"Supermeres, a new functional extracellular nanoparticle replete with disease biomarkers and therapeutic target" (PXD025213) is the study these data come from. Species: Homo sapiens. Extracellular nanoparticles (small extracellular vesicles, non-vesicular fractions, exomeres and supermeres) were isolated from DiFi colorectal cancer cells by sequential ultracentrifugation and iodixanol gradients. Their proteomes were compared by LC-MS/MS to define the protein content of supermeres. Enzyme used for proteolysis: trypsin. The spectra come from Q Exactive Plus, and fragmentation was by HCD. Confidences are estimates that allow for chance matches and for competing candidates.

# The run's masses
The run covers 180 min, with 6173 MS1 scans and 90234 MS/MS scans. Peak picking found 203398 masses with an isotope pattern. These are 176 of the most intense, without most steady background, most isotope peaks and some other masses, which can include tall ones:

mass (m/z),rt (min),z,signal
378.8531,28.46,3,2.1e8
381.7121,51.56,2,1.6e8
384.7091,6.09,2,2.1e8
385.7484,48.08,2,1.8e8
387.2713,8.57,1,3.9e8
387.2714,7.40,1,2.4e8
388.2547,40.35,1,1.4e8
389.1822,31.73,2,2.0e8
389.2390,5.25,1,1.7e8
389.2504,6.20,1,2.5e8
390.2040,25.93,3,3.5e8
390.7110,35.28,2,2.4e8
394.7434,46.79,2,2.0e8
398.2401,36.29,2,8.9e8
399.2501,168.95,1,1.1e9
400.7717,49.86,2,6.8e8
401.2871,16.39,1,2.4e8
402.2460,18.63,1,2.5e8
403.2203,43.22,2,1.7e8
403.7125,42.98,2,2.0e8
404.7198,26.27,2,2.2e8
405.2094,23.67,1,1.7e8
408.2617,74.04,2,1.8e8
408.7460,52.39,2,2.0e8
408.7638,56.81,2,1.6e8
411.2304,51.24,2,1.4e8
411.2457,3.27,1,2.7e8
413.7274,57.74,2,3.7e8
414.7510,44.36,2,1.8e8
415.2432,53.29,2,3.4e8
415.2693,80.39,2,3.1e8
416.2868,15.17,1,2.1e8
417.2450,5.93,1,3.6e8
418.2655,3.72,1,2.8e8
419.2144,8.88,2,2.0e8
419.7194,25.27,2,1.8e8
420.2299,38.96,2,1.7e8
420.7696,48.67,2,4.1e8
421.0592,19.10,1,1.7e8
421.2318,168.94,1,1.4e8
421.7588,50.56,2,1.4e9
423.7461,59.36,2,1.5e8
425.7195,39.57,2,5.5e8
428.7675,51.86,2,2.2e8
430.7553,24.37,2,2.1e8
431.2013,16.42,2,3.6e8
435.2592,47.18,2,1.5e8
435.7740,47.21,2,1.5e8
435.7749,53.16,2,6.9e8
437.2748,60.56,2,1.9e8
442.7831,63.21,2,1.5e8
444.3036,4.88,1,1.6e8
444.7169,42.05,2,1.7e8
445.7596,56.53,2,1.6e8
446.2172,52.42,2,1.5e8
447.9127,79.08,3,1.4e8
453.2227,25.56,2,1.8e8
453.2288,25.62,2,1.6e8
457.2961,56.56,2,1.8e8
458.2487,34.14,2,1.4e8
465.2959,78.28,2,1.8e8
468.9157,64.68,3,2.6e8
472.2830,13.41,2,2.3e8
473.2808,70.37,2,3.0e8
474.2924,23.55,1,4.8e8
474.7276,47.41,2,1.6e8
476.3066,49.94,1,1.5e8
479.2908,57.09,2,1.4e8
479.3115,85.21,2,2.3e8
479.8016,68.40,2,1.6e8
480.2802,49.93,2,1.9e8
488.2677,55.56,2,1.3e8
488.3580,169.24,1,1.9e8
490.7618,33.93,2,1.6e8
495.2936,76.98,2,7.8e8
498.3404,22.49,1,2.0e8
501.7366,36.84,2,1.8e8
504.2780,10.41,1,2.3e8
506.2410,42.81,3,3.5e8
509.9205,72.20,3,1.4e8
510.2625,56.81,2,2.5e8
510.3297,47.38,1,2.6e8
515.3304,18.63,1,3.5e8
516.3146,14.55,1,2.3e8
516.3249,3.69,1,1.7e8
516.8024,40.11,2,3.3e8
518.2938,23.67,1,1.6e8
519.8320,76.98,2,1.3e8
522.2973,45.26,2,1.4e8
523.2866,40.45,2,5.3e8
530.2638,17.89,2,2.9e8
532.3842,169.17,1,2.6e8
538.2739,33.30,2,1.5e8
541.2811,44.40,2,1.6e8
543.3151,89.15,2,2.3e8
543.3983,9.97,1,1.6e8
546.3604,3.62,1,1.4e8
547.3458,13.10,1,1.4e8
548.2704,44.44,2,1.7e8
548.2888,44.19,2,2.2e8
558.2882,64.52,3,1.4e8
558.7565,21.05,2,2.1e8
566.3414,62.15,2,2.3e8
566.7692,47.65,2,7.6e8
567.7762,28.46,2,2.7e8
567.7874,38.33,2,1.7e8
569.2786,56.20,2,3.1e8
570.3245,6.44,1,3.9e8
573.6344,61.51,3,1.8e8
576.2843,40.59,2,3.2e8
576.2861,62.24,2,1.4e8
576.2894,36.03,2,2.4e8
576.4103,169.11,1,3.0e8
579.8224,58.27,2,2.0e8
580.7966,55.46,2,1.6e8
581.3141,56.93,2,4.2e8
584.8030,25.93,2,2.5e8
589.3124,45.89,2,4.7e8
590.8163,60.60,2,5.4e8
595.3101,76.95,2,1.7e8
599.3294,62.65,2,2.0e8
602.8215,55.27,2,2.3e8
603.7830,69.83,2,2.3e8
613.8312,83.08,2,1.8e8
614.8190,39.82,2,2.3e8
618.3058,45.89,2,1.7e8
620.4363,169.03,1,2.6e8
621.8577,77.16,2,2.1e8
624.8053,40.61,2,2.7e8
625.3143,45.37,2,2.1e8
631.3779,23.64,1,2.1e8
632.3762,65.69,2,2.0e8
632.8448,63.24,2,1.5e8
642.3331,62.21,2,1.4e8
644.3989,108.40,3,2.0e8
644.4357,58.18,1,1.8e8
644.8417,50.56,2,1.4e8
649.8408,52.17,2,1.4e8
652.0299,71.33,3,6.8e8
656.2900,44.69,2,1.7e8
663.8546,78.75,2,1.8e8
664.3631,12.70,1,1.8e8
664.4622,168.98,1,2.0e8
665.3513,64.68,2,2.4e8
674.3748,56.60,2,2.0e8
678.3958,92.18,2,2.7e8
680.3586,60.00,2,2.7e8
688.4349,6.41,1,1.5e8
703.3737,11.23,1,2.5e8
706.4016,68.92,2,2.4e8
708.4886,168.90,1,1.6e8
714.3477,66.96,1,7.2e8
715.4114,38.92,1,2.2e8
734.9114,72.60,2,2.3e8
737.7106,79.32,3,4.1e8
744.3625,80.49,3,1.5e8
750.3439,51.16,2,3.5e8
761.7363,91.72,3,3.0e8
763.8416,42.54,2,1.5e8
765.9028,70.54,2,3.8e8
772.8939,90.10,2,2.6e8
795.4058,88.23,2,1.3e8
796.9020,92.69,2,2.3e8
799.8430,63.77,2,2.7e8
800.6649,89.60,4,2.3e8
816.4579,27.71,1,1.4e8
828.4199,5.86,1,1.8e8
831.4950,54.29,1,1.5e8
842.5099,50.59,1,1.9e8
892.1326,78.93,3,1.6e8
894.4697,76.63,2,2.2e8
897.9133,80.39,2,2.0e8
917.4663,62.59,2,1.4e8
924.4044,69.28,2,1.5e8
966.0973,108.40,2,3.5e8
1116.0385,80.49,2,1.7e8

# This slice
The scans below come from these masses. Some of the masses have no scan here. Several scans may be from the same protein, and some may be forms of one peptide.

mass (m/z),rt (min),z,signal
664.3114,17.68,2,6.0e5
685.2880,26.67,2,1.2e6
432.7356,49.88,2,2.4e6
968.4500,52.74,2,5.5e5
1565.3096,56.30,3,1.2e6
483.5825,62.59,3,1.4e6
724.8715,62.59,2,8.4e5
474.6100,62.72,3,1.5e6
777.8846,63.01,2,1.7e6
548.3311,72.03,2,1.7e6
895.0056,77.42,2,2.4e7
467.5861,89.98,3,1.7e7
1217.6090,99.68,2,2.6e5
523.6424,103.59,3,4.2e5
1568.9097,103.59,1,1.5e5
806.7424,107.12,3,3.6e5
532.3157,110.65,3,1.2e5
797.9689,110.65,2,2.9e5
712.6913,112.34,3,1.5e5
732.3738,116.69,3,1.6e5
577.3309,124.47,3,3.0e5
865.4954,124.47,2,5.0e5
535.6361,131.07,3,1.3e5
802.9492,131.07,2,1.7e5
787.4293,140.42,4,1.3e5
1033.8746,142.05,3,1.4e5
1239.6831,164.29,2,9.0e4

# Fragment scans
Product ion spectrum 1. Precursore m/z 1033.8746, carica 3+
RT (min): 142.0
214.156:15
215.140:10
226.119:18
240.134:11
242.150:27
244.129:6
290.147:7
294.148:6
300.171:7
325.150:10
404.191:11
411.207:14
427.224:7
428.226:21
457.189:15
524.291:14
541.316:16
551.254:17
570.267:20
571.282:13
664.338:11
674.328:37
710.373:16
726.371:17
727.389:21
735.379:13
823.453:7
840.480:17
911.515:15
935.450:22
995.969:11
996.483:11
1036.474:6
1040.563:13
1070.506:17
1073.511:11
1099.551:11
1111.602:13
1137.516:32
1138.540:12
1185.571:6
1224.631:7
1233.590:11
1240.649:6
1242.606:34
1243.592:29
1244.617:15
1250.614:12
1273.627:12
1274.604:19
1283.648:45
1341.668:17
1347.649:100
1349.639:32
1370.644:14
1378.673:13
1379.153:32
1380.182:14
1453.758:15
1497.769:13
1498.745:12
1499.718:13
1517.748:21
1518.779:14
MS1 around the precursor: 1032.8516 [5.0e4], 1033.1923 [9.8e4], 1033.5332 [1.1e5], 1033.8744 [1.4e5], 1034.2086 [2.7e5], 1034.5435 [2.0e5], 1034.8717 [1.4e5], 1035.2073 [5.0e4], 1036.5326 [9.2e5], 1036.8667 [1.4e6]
Match: QLWLWLAEAEQTLGLPITDEQIQEM[Oxidation]K
ID confidence: 90%
Other contenders: none
Protein: Adenylosuccinate lyase (ADSL, P30566)
Explained peaks: 1347.65 (y11); 1283.65 (y11-CH4SO); 674.33 (y11++); 1137.52 (y9); 242.15 (b2); 1517.75 (y13); 727.39 (b5); 428.23 (b3); 840.48 (b6); 551.25 (y4); 710.37 (b5-NH3); 541.32 (b4); 214.16 (a2); 1453.76 (y13-CH4SO); 911.52 (b7); 411.21 (b3-NH3); 524.29 (b4-NH3); 1040.56 (b8); 1111.60 (b9); 1499.72 (y13-H2O); 1250.61 (y10); 1233.59 (y10-NH3); 1073.51 (y9-CH4SO); 664.34 (y5); 215.14 (TL internal); 823.45 (b6-NH3); 427.22 (PITD internal); 300.17 (LW internal); 1240.65 (b10); 1036.47 (y8); 294.15 (y2)

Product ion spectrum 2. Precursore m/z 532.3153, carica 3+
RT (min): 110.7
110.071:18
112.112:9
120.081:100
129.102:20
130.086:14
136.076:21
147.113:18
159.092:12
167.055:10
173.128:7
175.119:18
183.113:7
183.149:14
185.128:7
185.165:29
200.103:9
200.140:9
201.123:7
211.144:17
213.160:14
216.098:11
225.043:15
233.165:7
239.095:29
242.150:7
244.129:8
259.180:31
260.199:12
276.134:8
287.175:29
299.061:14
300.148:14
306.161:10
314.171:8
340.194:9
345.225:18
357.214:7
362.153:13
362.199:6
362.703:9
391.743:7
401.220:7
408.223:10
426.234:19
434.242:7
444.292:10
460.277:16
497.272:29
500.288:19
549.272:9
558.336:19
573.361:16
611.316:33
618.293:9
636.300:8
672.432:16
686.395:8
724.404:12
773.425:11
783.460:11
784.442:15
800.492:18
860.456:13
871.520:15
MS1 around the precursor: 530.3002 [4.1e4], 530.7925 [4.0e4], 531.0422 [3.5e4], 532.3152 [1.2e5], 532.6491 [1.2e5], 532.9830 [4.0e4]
Match: [Delta:H(2)C(2)]-LASQANIAQVLAELK
ID confidence: 85%
Other contenders: none
Protein: AP-2 complex subunit beta (AP2B1, P63010) (or a close relative)
Explained peaks: 611.32 (b6); 497.27 (b5); 129.10 (y1-H2O); 426.23 (b4); 800.49 (y7); 147.11 (y1); 211.14 (b2); 672.43 (y6); 573.36 (y5); 460.28 (y4); 871.52 (y8); 130.09 (y1-NH3); 183.15 (a2); 724.40 (b7); 260.20 (y2); 783.46 (y7-NH3); 408.22 (b4-H2O); 112.11 (a1); 314.17 (LAE internal); 391.74 (y7-H2O++)

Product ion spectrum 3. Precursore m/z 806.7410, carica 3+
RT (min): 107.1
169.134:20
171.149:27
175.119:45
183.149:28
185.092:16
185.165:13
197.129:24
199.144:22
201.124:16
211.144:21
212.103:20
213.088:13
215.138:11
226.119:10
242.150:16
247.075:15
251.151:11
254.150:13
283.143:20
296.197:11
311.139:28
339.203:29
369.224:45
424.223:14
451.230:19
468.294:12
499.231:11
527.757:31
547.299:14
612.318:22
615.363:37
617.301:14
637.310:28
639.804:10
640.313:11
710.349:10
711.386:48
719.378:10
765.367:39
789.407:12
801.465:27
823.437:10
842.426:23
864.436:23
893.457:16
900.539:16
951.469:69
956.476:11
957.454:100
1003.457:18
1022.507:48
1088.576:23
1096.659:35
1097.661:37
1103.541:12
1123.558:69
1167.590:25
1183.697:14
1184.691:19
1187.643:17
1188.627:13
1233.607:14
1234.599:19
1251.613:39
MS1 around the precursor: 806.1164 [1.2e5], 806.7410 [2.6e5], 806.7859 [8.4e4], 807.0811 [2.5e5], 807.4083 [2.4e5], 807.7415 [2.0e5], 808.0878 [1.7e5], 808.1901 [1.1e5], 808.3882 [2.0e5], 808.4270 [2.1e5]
Match: HLM[Oxidation]TLVMDPLQTASVQWFER
ID confidence: 99%
Other contenders: none
Protein: Adenylosuccinate lyase (ADSL, P30566)
Explained peaks: 957.45 (b8); 951.47 (y7); 1123.56 (y9); 711.39 (b6); 1022.51 (y8); 175.12 (y1); 765.37 (y5); 1251.61 (y10); 527.76 (b9++); 339.20 (PLQ internal); 183.15 (PL-CO internal); 637.31 (y4); 1167.59 (b10); 197.13 (TL-H2O internal); 864.44 (y6); 842.43 (b7); 612.32 (b5); 211.14 (PL internal); 451.23 (y3); 242.15 (LQ internal); 185.09 (DP-CO internal); 893.46 (b8-CH4SO); 247.08 (MD internal); 617.30 (y10-H2O++); 1233.61 (y10-H2O); 213.09 (DP internal); 251.15 (b2); 215.14 (TL internal); 499.23 (b4); 226.12 (y3++)

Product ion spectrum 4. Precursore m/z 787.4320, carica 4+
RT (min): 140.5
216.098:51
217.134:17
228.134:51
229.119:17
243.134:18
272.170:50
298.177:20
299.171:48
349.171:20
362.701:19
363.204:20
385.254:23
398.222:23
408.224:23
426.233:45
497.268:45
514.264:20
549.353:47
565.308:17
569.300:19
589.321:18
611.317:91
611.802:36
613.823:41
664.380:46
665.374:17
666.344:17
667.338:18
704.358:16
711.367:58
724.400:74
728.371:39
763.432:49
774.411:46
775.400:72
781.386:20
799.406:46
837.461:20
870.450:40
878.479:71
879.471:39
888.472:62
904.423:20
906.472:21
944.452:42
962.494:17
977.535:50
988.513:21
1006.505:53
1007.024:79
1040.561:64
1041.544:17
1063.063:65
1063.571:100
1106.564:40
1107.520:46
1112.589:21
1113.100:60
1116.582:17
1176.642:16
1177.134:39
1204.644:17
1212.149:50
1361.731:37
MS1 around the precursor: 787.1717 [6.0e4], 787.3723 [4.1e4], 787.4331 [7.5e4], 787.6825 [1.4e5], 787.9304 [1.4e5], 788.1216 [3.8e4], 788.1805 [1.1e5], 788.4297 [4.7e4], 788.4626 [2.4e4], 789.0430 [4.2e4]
Against scan 2, this peptide measures about 1551.77 Da heavier. Recurring here: that scan's b4, b5, b6 and b7.
Match: [Delta:H(2)C(2)]-LASQANIAQVLAELKEYATEVDVDFVRK
ID confidence: 90%
Other contenders: none
Protein: AP-2 complex subunit beta (AP2B1, P63010) (or a close relative)
Explained peaks: 1063.57 (y18++ isotope); 611.32 (b6); 724.40 (b7); 878.48 (y7); 1063.06 (y18++); 1006.51 (y17++); 977.54 (y8); 1212.15 (y21++); 763.43 (y6); 299.17 (ANI internal); 549.35 (y4); 664.38 (y5); 497.27 (b5); 426.23 (b4); 1106.56 (y9); 1177.13 (y20++ isotope); 408.22 (b4-H2O); 385.25 (y3-NH3); 906.47 (y15++); 1112.59 (y19++); 298.18 (b3); 962.49 (y16-NH3++); 1176.64 (y20++)

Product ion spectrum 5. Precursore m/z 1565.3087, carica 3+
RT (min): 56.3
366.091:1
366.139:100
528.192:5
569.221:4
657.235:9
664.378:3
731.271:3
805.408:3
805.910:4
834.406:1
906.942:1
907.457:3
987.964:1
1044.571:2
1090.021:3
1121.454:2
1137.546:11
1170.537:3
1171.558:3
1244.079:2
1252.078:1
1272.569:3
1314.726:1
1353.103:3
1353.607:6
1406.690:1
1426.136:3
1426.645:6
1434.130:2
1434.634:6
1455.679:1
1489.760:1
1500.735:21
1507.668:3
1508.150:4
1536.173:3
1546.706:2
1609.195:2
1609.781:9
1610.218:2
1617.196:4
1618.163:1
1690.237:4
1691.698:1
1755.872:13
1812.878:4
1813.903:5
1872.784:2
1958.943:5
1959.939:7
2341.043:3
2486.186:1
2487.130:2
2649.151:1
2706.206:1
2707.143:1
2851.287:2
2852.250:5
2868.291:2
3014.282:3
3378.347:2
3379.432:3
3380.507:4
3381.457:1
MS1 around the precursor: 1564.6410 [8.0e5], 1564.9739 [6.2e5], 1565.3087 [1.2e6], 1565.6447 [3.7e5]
Match: unknown

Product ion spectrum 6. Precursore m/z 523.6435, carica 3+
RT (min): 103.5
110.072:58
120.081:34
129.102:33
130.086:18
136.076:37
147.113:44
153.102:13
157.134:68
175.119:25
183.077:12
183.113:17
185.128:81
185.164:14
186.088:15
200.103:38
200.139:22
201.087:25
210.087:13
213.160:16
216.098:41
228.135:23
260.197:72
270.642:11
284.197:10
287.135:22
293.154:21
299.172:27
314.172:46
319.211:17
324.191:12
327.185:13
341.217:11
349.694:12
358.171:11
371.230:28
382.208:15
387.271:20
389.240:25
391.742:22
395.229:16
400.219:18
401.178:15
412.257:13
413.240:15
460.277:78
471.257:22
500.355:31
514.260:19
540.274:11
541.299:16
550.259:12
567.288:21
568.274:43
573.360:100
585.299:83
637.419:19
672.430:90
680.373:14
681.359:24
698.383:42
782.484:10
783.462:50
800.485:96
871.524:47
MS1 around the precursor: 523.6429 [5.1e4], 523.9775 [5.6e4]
Compared with scan 2, this peptide measures about 26.02 Da lighter. The peaks in common include that scan's y1, y2, y4, y5, y6, y7 and y8. Moved by the same mass: that scan's b2 to 185.13, b4 to 400.22, b5 to 471.26, b6 to 585.30, b7 to 698.38.
Match: LASQANIAQVLAELK
ID confidence: 99%
Other contenders: none
Protein: AP-2 complex subunit beta (AP2B1, P63010) (or a close relative)
Explained peaks: 573.36 (y5); 800.49 (y7); 672.43 (y6); 585.30 (b6); 185.13 (b2); 460.28 (y4); 260.20 (y2); 157.13 (a2); 783.46 (y7-NH3); 871.52 (y8); 314.17 (LAE internal); 147.11 (y1); 568.27 (b6-NH3); 698.38 (b7); 216.10 (SQ internal); 200.10 (QA internal); 129.10 (y1-H2O); 371.23 (y3-H2O); 299.17 (ANI internal); 201.09 (AE internal); 389.24 (y3); 681.36 (b7-NH3); 228.14 (NI internal); 287.14 (ASQ internal); 471.26 (b5); 200.14 (NI-CO internal); 391.74 (y7-H2O++); 567.29 (b6-H2O); 130.09 (y1-NH3); 400.22 (b4); 213.16 (VL internal); 186.09 (AN internal); 401.18 (SQAN internal); 382.21 (b4-H2O); 413.24 (VLAE internal); 185.16 (VL-CO internal); 680.37 (b7-H2O); 412.26 (IAQV internal); 183.08 (AE-H2O internal); 358.17 (ASQA internal); 341.22 (QVL internal); 284.20 (VLA internal); 782.48 (y7-H2O)

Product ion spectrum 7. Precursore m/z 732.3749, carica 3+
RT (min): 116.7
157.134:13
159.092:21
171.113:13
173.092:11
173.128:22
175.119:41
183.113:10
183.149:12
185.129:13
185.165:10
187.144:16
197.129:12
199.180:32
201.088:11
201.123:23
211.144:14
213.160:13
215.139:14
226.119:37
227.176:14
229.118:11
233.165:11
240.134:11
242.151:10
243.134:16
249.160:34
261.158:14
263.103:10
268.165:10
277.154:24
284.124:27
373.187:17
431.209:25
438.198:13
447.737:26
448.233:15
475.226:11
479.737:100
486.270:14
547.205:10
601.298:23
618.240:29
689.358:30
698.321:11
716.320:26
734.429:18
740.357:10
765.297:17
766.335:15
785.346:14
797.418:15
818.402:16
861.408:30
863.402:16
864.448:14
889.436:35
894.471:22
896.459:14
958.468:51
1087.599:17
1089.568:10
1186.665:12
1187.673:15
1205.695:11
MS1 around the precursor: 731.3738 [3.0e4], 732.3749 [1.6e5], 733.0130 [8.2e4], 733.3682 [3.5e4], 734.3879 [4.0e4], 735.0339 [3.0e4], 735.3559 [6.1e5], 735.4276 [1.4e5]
Match: ILPQFLDDFFPPQDIM[Oxidation]NK via the M+1 peak
ID confidence: 70%
Other contenders: none
Protein: Huntingtin (HTT, P42858), if the peptide is right
Explained peaks: 479.74 (y8++); 958.47 (y8); 199.18 (a2); 861.41 (y7); 716.32 (PQFLDD internal); 447.74 (y8-CH4SO++); 431.21 (y7++); 601.30 (PQFLD internal); 894.47 (y8-CH4SO); 373.19 (PQF internal); 863.40 (y14-NH3++); 797.42 (y7-CH4SO); 261.16 (y2); 227.18 (b2); 486.27 (LPQF internal); 438.20 (PPQD internal); 698.32 (PPQDIM[Oxidation] internal); 1089.57 (b9)

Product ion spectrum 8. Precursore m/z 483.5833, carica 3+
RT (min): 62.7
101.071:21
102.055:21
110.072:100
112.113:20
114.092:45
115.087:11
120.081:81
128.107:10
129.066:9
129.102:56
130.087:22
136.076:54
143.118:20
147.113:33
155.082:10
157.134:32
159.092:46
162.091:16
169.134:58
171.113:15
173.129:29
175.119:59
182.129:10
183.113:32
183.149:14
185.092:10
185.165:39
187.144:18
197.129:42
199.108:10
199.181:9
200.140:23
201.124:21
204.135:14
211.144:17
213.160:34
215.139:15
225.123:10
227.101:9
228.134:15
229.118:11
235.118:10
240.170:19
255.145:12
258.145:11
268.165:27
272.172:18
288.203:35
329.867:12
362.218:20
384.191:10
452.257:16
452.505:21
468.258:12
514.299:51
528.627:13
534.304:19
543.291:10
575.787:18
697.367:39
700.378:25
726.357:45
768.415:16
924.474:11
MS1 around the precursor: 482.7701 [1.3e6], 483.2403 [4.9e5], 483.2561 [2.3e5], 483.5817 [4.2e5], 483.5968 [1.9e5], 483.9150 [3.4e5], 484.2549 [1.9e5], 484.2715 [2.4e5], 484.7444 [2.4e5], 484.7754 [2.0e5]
Match: QVAPESHWPELR
ID confidence: 99%
Other contenders: none
Protein: Diphosphomevalonate decarboxylase (MVD, P53602)
Explained peaks: 110.07 (Imm-H); 175.12 (y1); 514.30 (y4); 159.09 (Imm-W); 288.20 (y2); 268.17 (VAP internal); 700.38 (y5); 200.14 (a2); 101.07 (a1); 102.06 (Imm-E); 575.79 (y9++); 228.13 (b2); 924.47 (y7); 384.19 (y9+++)

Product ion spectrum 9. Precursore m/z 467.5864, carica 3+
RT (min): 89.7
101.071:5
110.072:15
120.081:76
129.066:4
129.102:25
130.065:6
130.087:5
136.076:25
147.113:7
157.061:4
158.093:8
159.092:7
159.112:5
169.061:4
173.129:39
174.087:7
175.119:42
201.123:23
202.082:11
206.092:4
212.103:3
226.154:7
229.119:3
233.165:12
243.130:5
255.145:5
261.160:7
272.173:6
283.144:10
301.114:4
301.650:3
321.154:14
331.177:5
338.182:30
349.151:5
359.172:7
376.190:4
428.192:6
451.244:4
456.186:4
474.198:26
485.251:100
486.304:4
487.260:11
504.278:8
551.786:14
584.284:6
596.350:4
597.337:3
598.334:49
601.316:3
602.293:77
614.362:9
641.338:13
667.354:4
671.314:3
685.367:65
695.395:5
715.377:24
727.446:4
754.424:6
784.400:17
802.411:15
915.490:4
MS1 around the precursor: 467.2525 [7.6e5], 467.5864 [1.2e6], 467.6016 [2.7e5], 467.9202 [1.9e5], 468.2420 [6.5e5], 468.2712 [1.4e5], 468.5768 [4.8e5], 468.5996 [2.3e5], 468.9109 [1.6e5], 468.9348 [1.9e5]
Match: KPGGFDISLFYR via the M+1 peak
ID confidence: 90%
Other contenders: none
Protein: X-ray repair cross-complementing protein 6 (XRCC6, P12956)
Explained peaks: 485.25 (y3); 602.29 (b6); 120.08 (Imm-F); 685.37 (y5); 598.33 (y4); 175.12 (y1); 173.13 (IS-CO internal); 338.18 (y2); 474.20 (PGGFD internal); 136.08 (Imm-Y); 715.38 (b7); 201.12 (IS internal); 784.40 (b8-H2O); 802.41 (b8); 321.15 (y2-NH3); 233.17 (LF-CO internal); 158.09 (y1-NH3); 261.16 (LF internal); 226.15 (b2); 359.17 (PGGF internal); 584.28 (b6-H2O); 243.13 (y3++); 667.35 (y5-H2O); 915.49 (b9); 301.65 (b6++); 229.12 (DI internal); 212.10 (PGG internal)

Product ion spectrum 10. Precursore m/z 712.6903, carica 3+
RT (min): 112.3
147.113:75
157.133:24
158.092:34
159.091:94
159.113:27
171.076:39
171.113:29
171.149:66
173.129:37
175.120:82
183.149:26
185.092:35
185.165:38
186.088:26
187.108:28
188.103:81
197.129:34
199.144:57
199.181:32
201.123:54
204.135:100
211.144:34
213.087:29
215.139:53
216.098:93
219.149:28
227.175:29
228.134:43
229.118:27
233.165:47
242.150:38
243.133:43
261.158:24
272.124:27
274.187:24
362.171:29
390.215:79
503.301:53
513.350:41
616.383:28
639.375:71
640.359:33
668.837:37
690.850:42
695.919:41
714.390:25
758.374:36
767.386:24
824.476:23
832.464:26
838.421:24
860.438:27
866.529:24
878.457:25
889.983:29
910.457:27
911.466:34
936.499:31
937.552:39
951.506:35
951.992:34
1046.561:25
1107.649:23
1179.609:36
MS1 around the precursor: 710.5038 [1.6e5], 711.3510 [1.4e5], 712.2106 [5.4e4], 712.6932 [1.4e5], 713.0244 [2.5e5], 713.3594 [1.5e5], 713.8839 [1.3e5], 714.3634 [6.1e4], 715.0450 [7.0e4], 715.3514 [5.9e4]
Match: NTTTSVQDEFM[Oxidation]HLLLWGK
ID confidence: 90%
Other contenders: none
Protein: Anaphase-promoting complex subunit 4 (ANAPC4, Q9UJX5)
Explained peaks: 204.14 (y2); 159.09 (Imm-W); 216.10 (b2); 188.10 (a2); 390.22 (y3); 147.11 (y1); 503.30 (y4); 758.37 (y12-NH3++); 187.11 (y2-NH3); 616.38 (y5); 910.46 (y15++); 878.46 (y15-CH4SO++); 866.53 (y7)

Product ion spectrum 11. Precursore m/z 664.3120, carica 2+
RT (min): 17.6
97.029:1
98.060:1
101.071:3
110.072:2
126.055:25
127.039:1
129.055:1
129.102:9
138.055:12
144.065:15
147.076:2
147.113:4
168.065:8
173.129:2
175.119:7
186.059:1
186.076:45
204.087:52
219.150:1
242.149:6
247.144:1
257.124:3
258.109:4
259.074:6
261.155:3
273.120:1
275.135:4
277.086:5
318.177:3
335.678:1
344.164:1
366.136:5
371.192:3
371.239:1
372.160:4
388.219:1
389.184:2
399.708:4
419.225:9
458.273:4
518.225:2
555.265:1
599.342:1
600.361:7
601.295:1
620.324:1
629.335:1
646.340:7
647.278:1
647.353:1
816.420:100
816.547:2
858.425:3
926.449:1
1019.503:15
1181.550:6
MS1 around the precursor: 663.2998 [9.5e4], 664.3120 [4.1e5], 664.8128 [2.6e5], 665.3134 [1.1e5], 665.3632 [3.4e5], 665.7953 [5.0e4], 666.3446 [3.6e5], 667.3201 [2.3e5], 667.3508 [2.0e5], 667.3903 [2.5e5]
Match: unidentified

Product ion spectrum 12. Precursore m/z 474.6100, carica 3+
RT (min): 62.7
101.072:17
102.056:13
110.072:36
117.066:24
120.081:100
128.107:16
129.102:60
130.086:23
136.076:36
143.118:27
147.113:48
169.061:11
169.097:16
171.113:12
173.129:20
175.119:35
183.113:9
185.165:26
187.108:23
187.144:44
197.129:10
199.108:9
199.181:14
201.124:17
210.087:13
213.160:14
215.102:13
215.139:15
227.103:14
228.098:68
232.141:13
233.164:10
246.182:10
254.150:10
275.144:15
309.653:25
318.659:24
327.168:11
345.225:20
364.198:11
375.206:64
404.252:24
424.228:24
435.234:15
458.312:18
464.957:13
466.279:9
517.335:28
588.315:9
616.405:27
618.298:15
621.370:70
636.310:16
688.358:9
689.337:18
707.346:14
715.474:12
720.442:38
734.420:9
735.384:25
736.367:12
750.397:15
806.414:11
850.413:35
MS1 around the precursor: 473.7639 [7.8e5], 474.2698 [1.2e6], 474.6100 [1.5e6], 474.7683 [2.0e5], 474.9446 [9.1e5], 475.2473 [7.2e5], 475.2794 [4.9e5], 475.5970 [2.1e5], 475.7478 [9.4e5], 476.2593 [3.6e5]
Match: [Delta:H(2)C(2)]-LSHANSAVVLSAVK
ID confidence: 65%
Other contenders: none
Protein: AP-2 complex subunit beta (AP2B1, P63010) (or a close relative), if the peptide is right
Explained peaks: 129.10 (y1-H2O); 147.11 (y1); 110.07 (Imm-H); 517.34 (y5); 616.41 (y6); 309.65 (b6-H2O++); 318.66 (b6++); 404.25 (y4); 130.09 (y1-NH3); 689.34 (b7-H2O); 636.31 (b6); 275.14 (b5++); 435.23 (b4); 618.30 (b6-H2O); 707.35 (b7); 715.47 (y7); 364.20 (b3); 806.41 (b8); 246.18 (y2)

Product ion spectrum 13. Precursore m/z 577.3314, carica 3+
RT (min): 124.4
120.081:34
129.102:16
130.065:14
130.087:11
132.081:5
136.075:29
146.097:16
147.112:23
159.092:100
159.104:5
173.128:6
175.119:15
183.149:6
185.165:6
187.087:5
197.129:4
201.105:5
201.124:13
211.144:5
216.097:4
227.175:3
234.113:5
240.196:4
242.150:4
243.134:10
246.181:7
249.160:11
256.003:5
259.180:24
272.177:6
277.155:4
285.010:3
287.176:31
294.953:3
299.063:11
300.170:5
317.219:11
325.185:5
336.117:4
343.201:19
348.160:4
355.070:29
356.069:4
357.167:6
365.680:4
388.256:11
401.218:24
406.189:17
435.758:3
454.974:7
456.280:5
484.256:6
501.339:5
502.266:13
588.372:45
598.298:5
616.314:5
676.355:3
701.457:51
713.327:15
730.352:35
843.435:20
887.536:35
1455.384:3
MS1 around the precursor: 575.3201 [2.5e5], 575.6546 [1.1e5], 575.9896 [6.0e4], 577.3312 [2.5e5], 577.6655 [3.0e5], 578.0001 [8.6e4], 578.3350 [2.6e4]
Match: [Delta:H(2)C(2)]-IFNTNNLWISLAAVK
ID confidence: 90%
Other contenders: none
Protein: UTP--glucose-1-phosphate uridylyltransferase (UGP2, Q16851)
Explained peaks: 159.09 (Imm-W); 701.46 (y7); 588.37 (y6); 730.35 (b6); 887.54 (y8); 120.08 (Imm-F); 287.18 (b2); 259.18 (a2); 401.22 (b3); 147.11 (y1); 843.44 (b7); 129.10 (y1-H2O); 713.33 (b6-NH3); 201.12 (IS internal); 502.27 (b4); 388.26 (y4); 130.09 (y1-NH3); 317.22 (y3); 246.18 (y2); 173.13 (IS-CO internal); 272.18 (LW-CO internal); 484.26 (b4-H2O); 616.31 (b5); 501.34 (y5); 598.30 (b5-H2O); 300.17 (LW internal); 216.10 (NT internal); 242.15 (AAV internal); 435.76 (y8-NH3++)

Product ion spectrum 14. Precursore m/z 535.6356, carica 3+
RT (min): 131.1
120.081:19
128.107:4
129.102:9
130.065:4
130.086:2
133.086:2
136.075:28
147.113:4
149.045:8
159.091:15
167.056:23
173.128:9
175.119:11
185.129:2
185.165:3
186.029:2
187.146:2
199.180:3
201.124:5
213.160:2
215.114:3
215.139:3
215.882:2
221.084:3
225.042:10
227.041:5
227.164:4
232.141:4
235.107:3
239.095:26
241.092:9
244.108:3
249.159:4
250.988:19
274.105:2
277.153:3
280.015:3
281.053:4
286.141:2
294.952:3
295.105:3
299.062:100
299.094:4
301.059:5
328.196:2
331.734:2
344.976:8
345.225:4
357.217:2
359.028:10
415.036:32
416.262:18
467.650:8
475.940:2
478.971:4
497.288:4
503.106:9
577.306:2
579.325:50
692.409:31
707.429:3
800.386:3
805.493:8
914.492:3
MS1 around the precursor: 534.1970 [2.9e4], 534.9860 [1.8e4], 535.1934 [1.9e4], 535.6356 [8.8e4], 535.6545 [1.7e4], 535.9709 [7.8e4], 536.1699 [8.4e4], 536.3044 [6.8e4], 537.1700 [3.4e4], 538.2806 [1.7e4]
Match: VTGDLAGWIIYALGR
ID confidence: 99%
Other contenders: none
Protein: Galactocerebrosidase (GALC, P54803)
Explained peaks: 579.33 (y5); 692.41 (y6); 136.08 (Imm-Y); 416.26 (y4); 159.09 (Imm-W); 175.12 (y1); 173.13 (a2); 805.49 (y7); 201.12 (b2); 345.23 (y3); 232.14 (y2); 800.39 (b8); 215.11 (y2-NH3); 274.11 (TGD internal); 328.20 (y3-NH3); 286.14 (GDL internal)

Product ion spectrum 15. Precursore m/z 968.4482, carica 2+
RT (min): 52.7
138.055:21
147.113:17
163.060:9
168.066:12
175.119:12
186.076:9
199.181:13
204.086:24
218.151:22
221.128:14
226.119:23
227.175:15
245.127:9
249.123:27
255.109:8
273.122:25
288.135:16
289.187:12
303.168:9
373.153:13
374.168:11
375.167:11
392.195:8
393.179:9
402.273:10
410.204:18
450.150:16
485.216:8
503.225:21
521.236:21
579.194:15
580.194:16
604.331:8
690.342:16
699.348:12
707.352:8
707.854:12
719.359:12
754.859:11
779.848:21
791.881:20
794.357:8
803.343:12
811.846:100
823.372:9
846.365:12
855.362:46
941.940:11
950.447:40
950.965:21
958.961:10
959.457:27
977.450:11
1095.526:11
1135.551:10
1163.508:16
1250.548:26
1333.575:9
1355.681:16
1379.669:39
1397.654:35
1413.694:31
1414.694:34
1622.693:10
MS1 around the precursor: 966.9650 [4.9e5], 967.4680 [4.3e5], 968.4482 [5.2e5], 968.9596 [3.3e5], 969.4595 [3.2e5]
Match: LLSPQM[Oxidation]SGEEEDSDLAAK
ID confidence: 99%
Other contenders: none
Protein: Huntingtin (HTT, P42858)
Explained peaks: 811.85 (y15++); 855.36 (y16++); 959.46 (b9); 1250.55 (y12); 218.15 (y2); 779.85 (y15-CH4SO++); 147.11 (y1); 1163.51 (y11); 227.18 (b2); 199.18 (a2); 373.15 (PQM[Oxidation] internal); 719.36 (y7); 289.19 (y3); 846.37 (y16-H2O++); 803.34 (y15-NH3++); 977.45 (y9); 402.27 (y4); 1622.69 (y15); 1333.58 (y13-CH4SO); 604.33 (y6)

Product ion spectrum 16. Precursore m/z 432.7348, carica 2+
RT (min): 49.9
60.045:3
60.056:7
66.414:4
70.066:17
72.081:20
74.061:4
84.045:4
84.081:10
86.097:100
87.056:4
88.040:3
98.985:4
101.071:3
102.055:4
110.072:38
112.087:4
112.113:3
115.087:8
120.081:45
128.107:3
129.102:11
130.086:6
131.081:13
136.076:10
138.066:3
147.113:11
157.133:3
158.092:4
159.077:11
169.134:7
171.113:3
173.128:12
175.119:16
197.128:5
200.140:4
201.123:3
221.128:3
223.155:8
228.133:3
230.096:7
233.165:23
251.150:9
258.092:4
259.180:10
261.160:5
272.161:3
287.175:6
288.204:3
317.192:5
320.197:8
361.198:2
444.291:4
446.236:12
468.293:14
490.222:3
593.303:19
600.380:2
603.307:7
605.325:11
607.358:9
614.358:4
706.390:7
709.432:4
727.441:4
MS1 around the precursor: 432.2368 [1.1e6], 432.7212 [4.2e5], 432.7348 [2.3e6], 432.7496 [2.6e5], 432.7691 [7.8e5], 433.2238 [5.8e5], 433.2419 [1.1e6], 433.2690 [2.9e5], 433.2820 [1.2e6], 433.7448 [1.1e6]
Match: SALFEAAR
ID confidence: 99%
Other contenders: none
Protein: Huntingtin (HTT, P42858)
Explained peaks: 86.10 (Imm-L/I); 120.08 (Imm-F); 593.30 (y5); 175.12 (y1); 131.08 (a2); 446.24 (y4); 159.08 (b2); 706.39 (y6); 317.19 (y3); 102.06 (Imm-E); 84.05 (Imm-E-H2O); 158.09 (y1-NH3); 112.09 (Imm-R-NH3); 60.05 (a1); 272.16 (b3)

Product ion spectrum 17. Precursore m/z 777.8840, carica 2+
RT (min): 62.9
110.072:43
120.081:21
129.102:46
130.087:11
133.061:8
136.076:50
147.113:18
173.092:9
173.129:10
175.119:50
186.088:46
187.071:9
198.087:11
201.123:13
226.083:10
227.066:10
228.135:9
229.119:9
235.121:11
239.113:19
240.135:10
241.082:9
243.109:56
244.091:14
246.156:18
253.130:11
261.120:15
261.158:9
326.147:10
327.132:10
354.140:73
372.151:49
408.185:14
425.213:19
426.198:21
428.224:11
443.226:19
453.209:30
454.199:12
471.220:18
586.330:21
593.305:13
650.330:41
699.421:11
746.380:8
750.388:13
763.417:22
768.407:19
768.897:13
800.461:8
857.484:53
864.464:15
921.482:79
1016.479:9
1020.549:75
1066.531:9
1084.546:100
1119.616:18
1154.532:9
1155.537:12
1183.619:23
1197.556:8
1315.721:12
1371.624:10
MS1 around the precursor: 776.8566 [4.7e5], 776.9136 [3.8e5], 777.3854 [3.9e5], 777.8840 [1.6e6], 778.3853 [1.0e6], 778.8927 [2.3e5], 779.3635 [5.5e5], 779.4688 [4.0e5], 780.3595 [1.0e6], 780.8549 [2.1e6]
Match: EGGQVYGTLGGM[Oxidation]LTR
ID confidence: 99%
Other contenders: none
Protein: Proteasome subunit beta type-9 (PSMB9, P28065)
Explained peaks: 1084.55 (y10); 921.48 (y9); 1020.55 (y10-CH4SO); 354.14 (b4-H2O); 243.11 (GGQ internal); 857.48 (y9-CH4SO); 136.08 (Imm-Y); 175.12 (y1); 372.15 (b4); 186.09 (GQ internal); 650.33 (y6); 453.21 (b5-H2O); 1183.62 (y11); 763.42 (y7); 586.33 (y6-CH4SO); 443.23 (a5); 471.22 (b5); 1119.62 (y11-CH4SO); 864.46 (y8); 244.09 (b3); 593.31 (y5); 226.08 (b3-H2O); 228.14 (QV internal); 187.07 (b2); 1066.53 (y10-H2O); 800.46 (y8-CH4SO); 746.38 (y7-NH3)

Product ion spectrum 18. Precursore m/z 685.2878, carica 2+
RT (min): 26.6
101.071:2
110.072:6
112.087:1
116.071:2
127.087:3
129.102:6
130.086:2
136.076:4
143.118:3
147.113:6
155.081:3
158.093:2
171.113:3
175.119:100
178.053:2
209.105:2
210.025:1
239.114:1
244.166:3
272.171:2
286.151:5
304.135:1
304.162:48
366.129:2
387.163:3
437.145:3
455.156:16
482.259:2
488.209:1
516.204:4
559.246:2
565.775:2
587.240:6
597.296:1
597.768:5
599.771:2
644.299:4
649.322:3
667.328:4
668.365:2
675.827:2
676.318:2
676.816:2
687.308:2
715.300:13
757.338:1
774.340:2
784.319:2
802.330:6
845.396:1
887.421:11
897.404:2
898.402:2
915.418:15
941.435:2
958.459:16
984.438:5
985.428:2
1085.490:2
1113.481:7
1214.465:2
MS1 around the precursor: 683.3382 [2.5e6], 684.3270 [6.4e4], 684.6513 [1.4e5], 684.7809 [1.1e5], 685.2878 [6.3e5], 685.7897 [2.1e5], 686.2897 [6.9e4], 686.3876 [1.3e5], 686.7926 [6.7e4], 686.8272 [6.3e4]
Match: DDREAQSIC[Trioxidation]ER
ID confidence: 90%
Other contenders: none
Protein: AP-2 complex subunit beta (AP2B1, P63010) (or a close relative)
Explained peaks: 175.12 (y1); 304.16 (y2); 455.16 (y3); 915.42 (b8); 715.30 (b6); 887.42 (a8); 802.33 (b7); 587.24 (b5); 286.15 (y2-H2O); 516.20 (b4); 437.15 (y3-H2O); 387.16 (b3); 687.31 (a6); 774.34 (a7); 158.09 (y1-NH3); 559.25 (a5); 101.07 (Imm-Q); 897.40 (b8-H2O); 784.32 (b7-H2O); 488.21 (a4); 112.09 (Imm-R-NH3)

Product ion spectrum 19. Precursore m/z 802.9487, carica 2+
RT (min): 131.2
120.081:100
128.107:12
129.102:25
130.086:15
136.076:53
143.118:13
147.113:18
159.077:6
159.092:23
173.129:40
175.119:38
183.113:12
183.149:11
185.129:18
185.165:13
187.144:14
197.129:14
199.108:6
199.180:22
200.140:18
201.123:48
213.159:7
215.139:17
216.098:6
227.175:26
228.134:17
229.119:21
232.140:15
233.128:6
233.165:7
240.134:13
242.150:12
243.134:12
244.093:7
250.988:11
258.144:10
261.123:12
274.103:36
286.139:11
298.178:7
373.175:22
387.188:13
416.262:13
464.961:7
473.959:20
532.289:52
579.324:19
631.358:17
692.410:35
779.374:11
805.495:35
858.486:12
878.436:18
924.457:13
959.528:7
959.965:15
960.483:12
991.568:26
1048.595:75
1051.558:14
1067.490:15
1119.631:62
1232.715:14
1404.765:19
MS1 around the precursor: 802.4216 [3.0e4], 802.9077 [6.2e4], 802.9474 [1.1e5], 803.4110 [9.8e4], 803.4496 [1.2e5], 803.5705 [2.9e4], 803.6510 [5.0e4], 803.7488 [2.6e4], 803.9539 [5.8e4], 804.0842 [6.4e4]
Same neutral mass as scan 14, at another charge and at about the same time. The peaks in common include that scan's b2, y1, y2, y4, y5, y6 and y7.
Match: VTGDLAGWIIYALGR
ID confidence: 99%
Other contenders: none
Protein: Galactocerebrosidase (GALC, P54803)
Explained peaks: 1048.60 (y9); 1119.63 (y10); 136.08 (Imm-Y); 201.12 (b2); 173.13 (a2); 175.12 (y1); 274.10 (TGD internal); 805.50 (y7); 692.41 (y6); 227.18 (II internal); 991.57 (y8); 159.09 (Imm-W); 199.18 (II-CO internal); 373.18 (b4); 229.12 (DL internal); 579.32 (y5); 1404.77 (y13); 185.13 (LA internal); 232.14 (y2); 1232.72 (y11); 416.26 (y4); 387.19 (TGDL internal); 240.13 (b3-H2O); 183.11 (b2-H2O); 242.15 (LAG internal); 286.14 (GDL internal); 258.14 (b3); 159.08 (TG internal)

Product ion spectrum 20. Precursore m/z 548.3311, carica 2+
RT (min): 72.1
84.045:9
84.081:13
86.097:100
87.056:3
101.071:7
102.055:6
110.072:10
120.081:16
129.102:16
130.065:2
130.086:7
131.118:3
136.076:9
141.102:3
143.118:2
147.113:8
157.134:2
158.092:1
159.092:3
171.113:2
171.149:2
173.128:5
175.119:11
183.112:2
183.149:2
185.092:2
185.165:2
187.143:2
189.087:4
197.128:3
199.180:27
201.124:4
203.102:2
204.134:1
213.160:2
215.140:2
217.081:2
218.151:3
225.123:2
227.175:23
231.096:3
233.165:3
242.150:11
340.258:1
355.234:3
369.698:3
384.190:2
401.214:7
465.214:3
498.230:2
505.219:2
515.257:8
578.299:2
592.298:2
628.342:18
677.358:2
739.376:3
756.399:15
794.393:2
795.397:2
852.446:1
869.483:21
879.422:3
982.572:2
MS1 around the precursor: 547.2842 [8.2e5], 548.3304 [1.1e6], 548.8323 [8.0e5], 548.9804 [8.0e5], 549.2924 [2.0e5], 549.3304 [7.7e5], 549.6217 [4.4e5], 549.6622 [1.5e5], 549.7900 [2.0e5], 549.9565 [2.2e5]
Match: LLLQINPER
ID confidence: 99%
Other contenders: none
Protein: Huntingtin (HTT, P42858)
Explained peaks: 86.10 (Imm-L/I); 199.18 (a2); 227.18 (b2); 869.48 (y7); 628.34 (y5); 756.40 (y6); 175.12 (y1); 242.15 (LQ internal); 84.05 (Imm-E-H2O); 515.26 (y4); 101.07 (Imm-Q); 401.21 (y3); 102.06 (Imm-E); 369.70 (y6-H2O++); 87.06 (Imm-N); 739.38 (y6-NH3); 355.23 (LLQ internal); 982.57 (y8); 384.19 (y3-NH3); 498.23 (y4-NH3); 340.26 (b3); 158.09 (y1-NH3)

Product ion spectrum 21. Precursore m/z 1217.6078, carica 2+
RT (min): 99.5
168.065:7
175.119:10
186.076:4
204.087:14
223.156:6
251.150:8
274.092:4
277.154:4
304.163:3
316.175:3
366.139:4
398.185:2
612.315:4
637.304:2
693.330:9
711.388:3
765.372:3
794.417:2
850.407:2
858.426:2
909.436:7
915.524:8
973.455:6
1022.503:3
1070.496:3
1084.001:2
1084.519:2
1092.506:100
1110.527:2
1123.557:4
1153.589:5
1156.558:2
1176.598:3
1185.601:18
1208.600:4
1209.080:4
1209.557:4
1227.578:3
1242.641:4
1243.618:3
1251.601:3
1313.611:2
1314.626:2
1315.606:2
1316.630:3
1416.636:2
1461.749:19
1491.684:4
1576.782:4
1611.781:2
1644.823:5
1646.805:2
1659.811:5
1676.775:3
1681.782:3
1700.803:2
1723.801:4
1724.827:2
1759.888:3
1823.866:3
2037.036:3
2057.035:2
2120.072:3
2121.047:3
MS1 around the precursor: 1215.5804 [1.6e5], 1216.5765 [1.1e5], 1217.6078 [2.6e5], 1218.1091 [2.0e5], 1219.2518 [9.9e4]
Compared with scan 3, this peptide measures about 16.00 Da heavier. Shared peaks include scan 3's b5, b6, y1, y4, y5, y8, y9 and y10. Shifted by that mass: scan 3's b7 to 858.43, b8 to 973.46.
Match: HLM[Oxidation]TLVM[Oxidation]DPLQTASVQWFER
ID confidence: 99%
Other contenders: none
Protein: Adenylosuccinate lyase (ADSL, P30566)
Explained peaks: 1092.51 (y18++); 1461.75 (y12); 1185.60 (precursor-CH4SO++); 175.12 (y1); 251.15 (b2); 973.46 (b8); 223.16 (a2); 1659.81 (y14-CH4SO); 1576.78 (y13); 1123.56 (y9); 1208.60 (precursor-H2O++); 612.32 (b5); 1723.80 (y14); 1209.08 (precursor-NH3++); 1070.50 (b9); 1251.60 (y10); 1022.50 (y8); 711.39 (b6); 765.37 (y5); 2037.04 (y17); 304.16 (y2); 398.19 (b3); 637.30 (y4); 1084.00 (y18-NH3++); 858.43 (b7)

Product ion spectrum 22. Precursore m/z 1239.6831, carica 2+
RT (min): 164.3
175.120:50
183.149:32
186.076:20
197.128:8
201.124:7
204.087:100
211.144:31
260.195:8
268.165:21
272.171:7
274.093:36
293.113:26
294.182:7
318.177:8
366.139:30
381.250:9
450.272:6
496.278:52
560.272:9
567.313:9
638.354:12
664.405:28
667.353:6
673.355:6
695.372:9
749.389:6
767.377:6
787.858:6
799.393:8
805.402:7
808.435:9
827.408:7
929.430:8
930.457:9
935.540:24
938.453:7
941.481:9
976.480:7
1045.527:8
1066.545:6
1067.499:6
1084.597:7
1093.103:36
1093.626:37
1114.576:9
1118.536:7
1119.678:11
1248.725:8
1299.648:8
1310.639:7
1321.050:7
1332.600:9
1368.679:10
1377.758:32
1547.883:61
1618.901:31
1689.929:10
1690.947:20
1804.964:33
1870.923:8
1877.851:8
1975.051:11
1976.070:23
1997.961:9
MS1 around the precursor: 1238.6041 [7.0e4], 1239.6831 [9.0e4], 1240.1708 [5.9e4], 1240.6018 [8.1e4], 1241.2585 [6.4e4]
Match: YEPLGLDAAGIEEAITAVGSFILK via the M+1 peak
ID confidence: 99%
Other contenders: none
Protein: Anaphase-promoting complex subunit 4 (ANAPC4, Q9UJX5)
Explained peaks: 1547.88 (y15); 496.28 (PLGLD internal); 1093.10 (y22++); 1804.96 (y18); 1377.76 (y13); 1618.90 (y16); 664.41 (y6); 293.11 (b2); 935.54 (y9); 1976.07 (y20 isotope); 268.17 (PLG internal); 1119.68 (y11); 1975.05 (y20); 1689.93 (y17); 560.27 (b5); 381.25 (PLGL internal); 567.31 (PLGLDA internal); 930.46 (b9); 260.20 (y2); 1248.73 (y12); 1870.92 (b19); 1084.60 (y22-NH3++); 673.36 (b6)

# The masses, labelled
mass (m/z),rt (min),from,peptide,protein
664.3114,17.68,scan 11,unknown,-
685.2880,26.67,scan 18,DDREAQSIC[Trioxidation]ER,AP2B1 (or a close relative)
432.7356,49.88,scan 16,SALFEAAR,HTT
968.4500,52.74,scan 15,LLSPQM[Oxidation]SGEEEDSDLAAK,HTT
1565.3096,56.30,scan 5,unknown,-
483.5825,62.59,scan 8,QVAPESHWPELR,MVD
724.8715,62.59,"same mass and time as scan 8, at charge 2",QVAPESHWPELR,MVD
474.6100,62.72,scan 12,[Delta:H(2)C(2)]-LSHANSAVVLSAVK (uncertain),"AP2B1 (or a close relative), if the peptide is right"
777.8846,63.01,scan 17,EGGQVYGTLGGM[Oxidation]LTR,PSMB9
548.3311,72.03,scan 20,LLLQINPER,HTT
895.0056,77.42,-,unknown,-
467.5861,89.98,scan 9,KPGGFDISLFYR via the M+1 peak,XRCC6
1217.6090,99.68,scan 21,HLM[Oxidation]TLVM[Oxidation]DPLQTASVQWFER,ADSL
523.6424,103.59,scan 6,LASQANIAQVLAELK,AP2B1 (or a close relative)
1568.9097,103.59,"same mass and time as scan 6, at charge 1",LASQANIAQVLAELK,AP2B1 (or a close relative)
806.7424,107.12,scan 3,HLM[Oxidation]TLVMDPLQTASVQWFER,ADSL
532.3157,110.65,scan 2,[Delta:H(2)C(2)]-LASQANIAQVLAELK,AP2B1 (or a close relative)
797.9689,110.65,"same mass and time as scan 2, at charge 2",[Delta:H(2)C(2)]-LASQANIAQVLAELK,AP2B1 (or a close relative)
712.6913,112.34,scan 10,NTTTSVQDEFM[Oxidation]HLLLWGK,ANAPC4
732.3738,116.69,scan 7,ILPQFLDDFFPPQDIM[Oxidation]NK via the M+1 peak (uncertain),"HTT, if the peptide is right"
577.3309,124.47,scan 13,[Delta:H(2)C(2)]-IFNTNNLWISLAAVK,UGP2
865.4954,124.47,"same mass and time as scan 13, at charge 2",[Delta:H(2)C(2)]-IFNTNNLWISLAAVK,UGP2
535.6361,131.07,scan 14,VTGDLAGWIIYALGR,GALC
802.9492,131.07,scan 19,VTGDLAGWIIYALGR,GALC
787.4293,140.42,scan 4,[Delta:H(2)C(2)]-LASQANIAQVLAELKEYATEVDVDFVRK,AP2B1 (or a close relative)
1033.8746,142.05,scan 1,QLWLWLAEAEQTLGLPITDEQIQEM[Oxidation]K,ADSL
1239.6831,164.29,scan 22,YEPLGLDAAGIEEAITAVGSFILK via the M+1 peak,ANAPC4

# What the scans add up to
- Scans 1, 3 and 21: 2 peptides of Adenylosuccinate lyase (ADSL, P30566). These scans cover residues 41-66 and 310-329 of its 484 residues.
- Scans 2, 4, 6 and 18: 3 peptides of AP-2 complex subunit beta (AP2B1, P63010). These scans cover residues 233-243 and 345-372 of its 937 residues. Each could also come from a close relative. Scan 12 may belong here too.
- Scans 10 and 22: 2 peptides of Anaphase-promoting complex subunit 4 (ANAPC4, Q9UJX5). These scans cover residues 295-312 and 376-399 of its 808 residues.
- Scans 15, 16 and 20: 3 peptides of Huntingtin (HTT, P42858). These scans cover residues 1868-1885, 2162-2169 and 2597-2605 of its 3142 residues. Scan 7 may belong here too.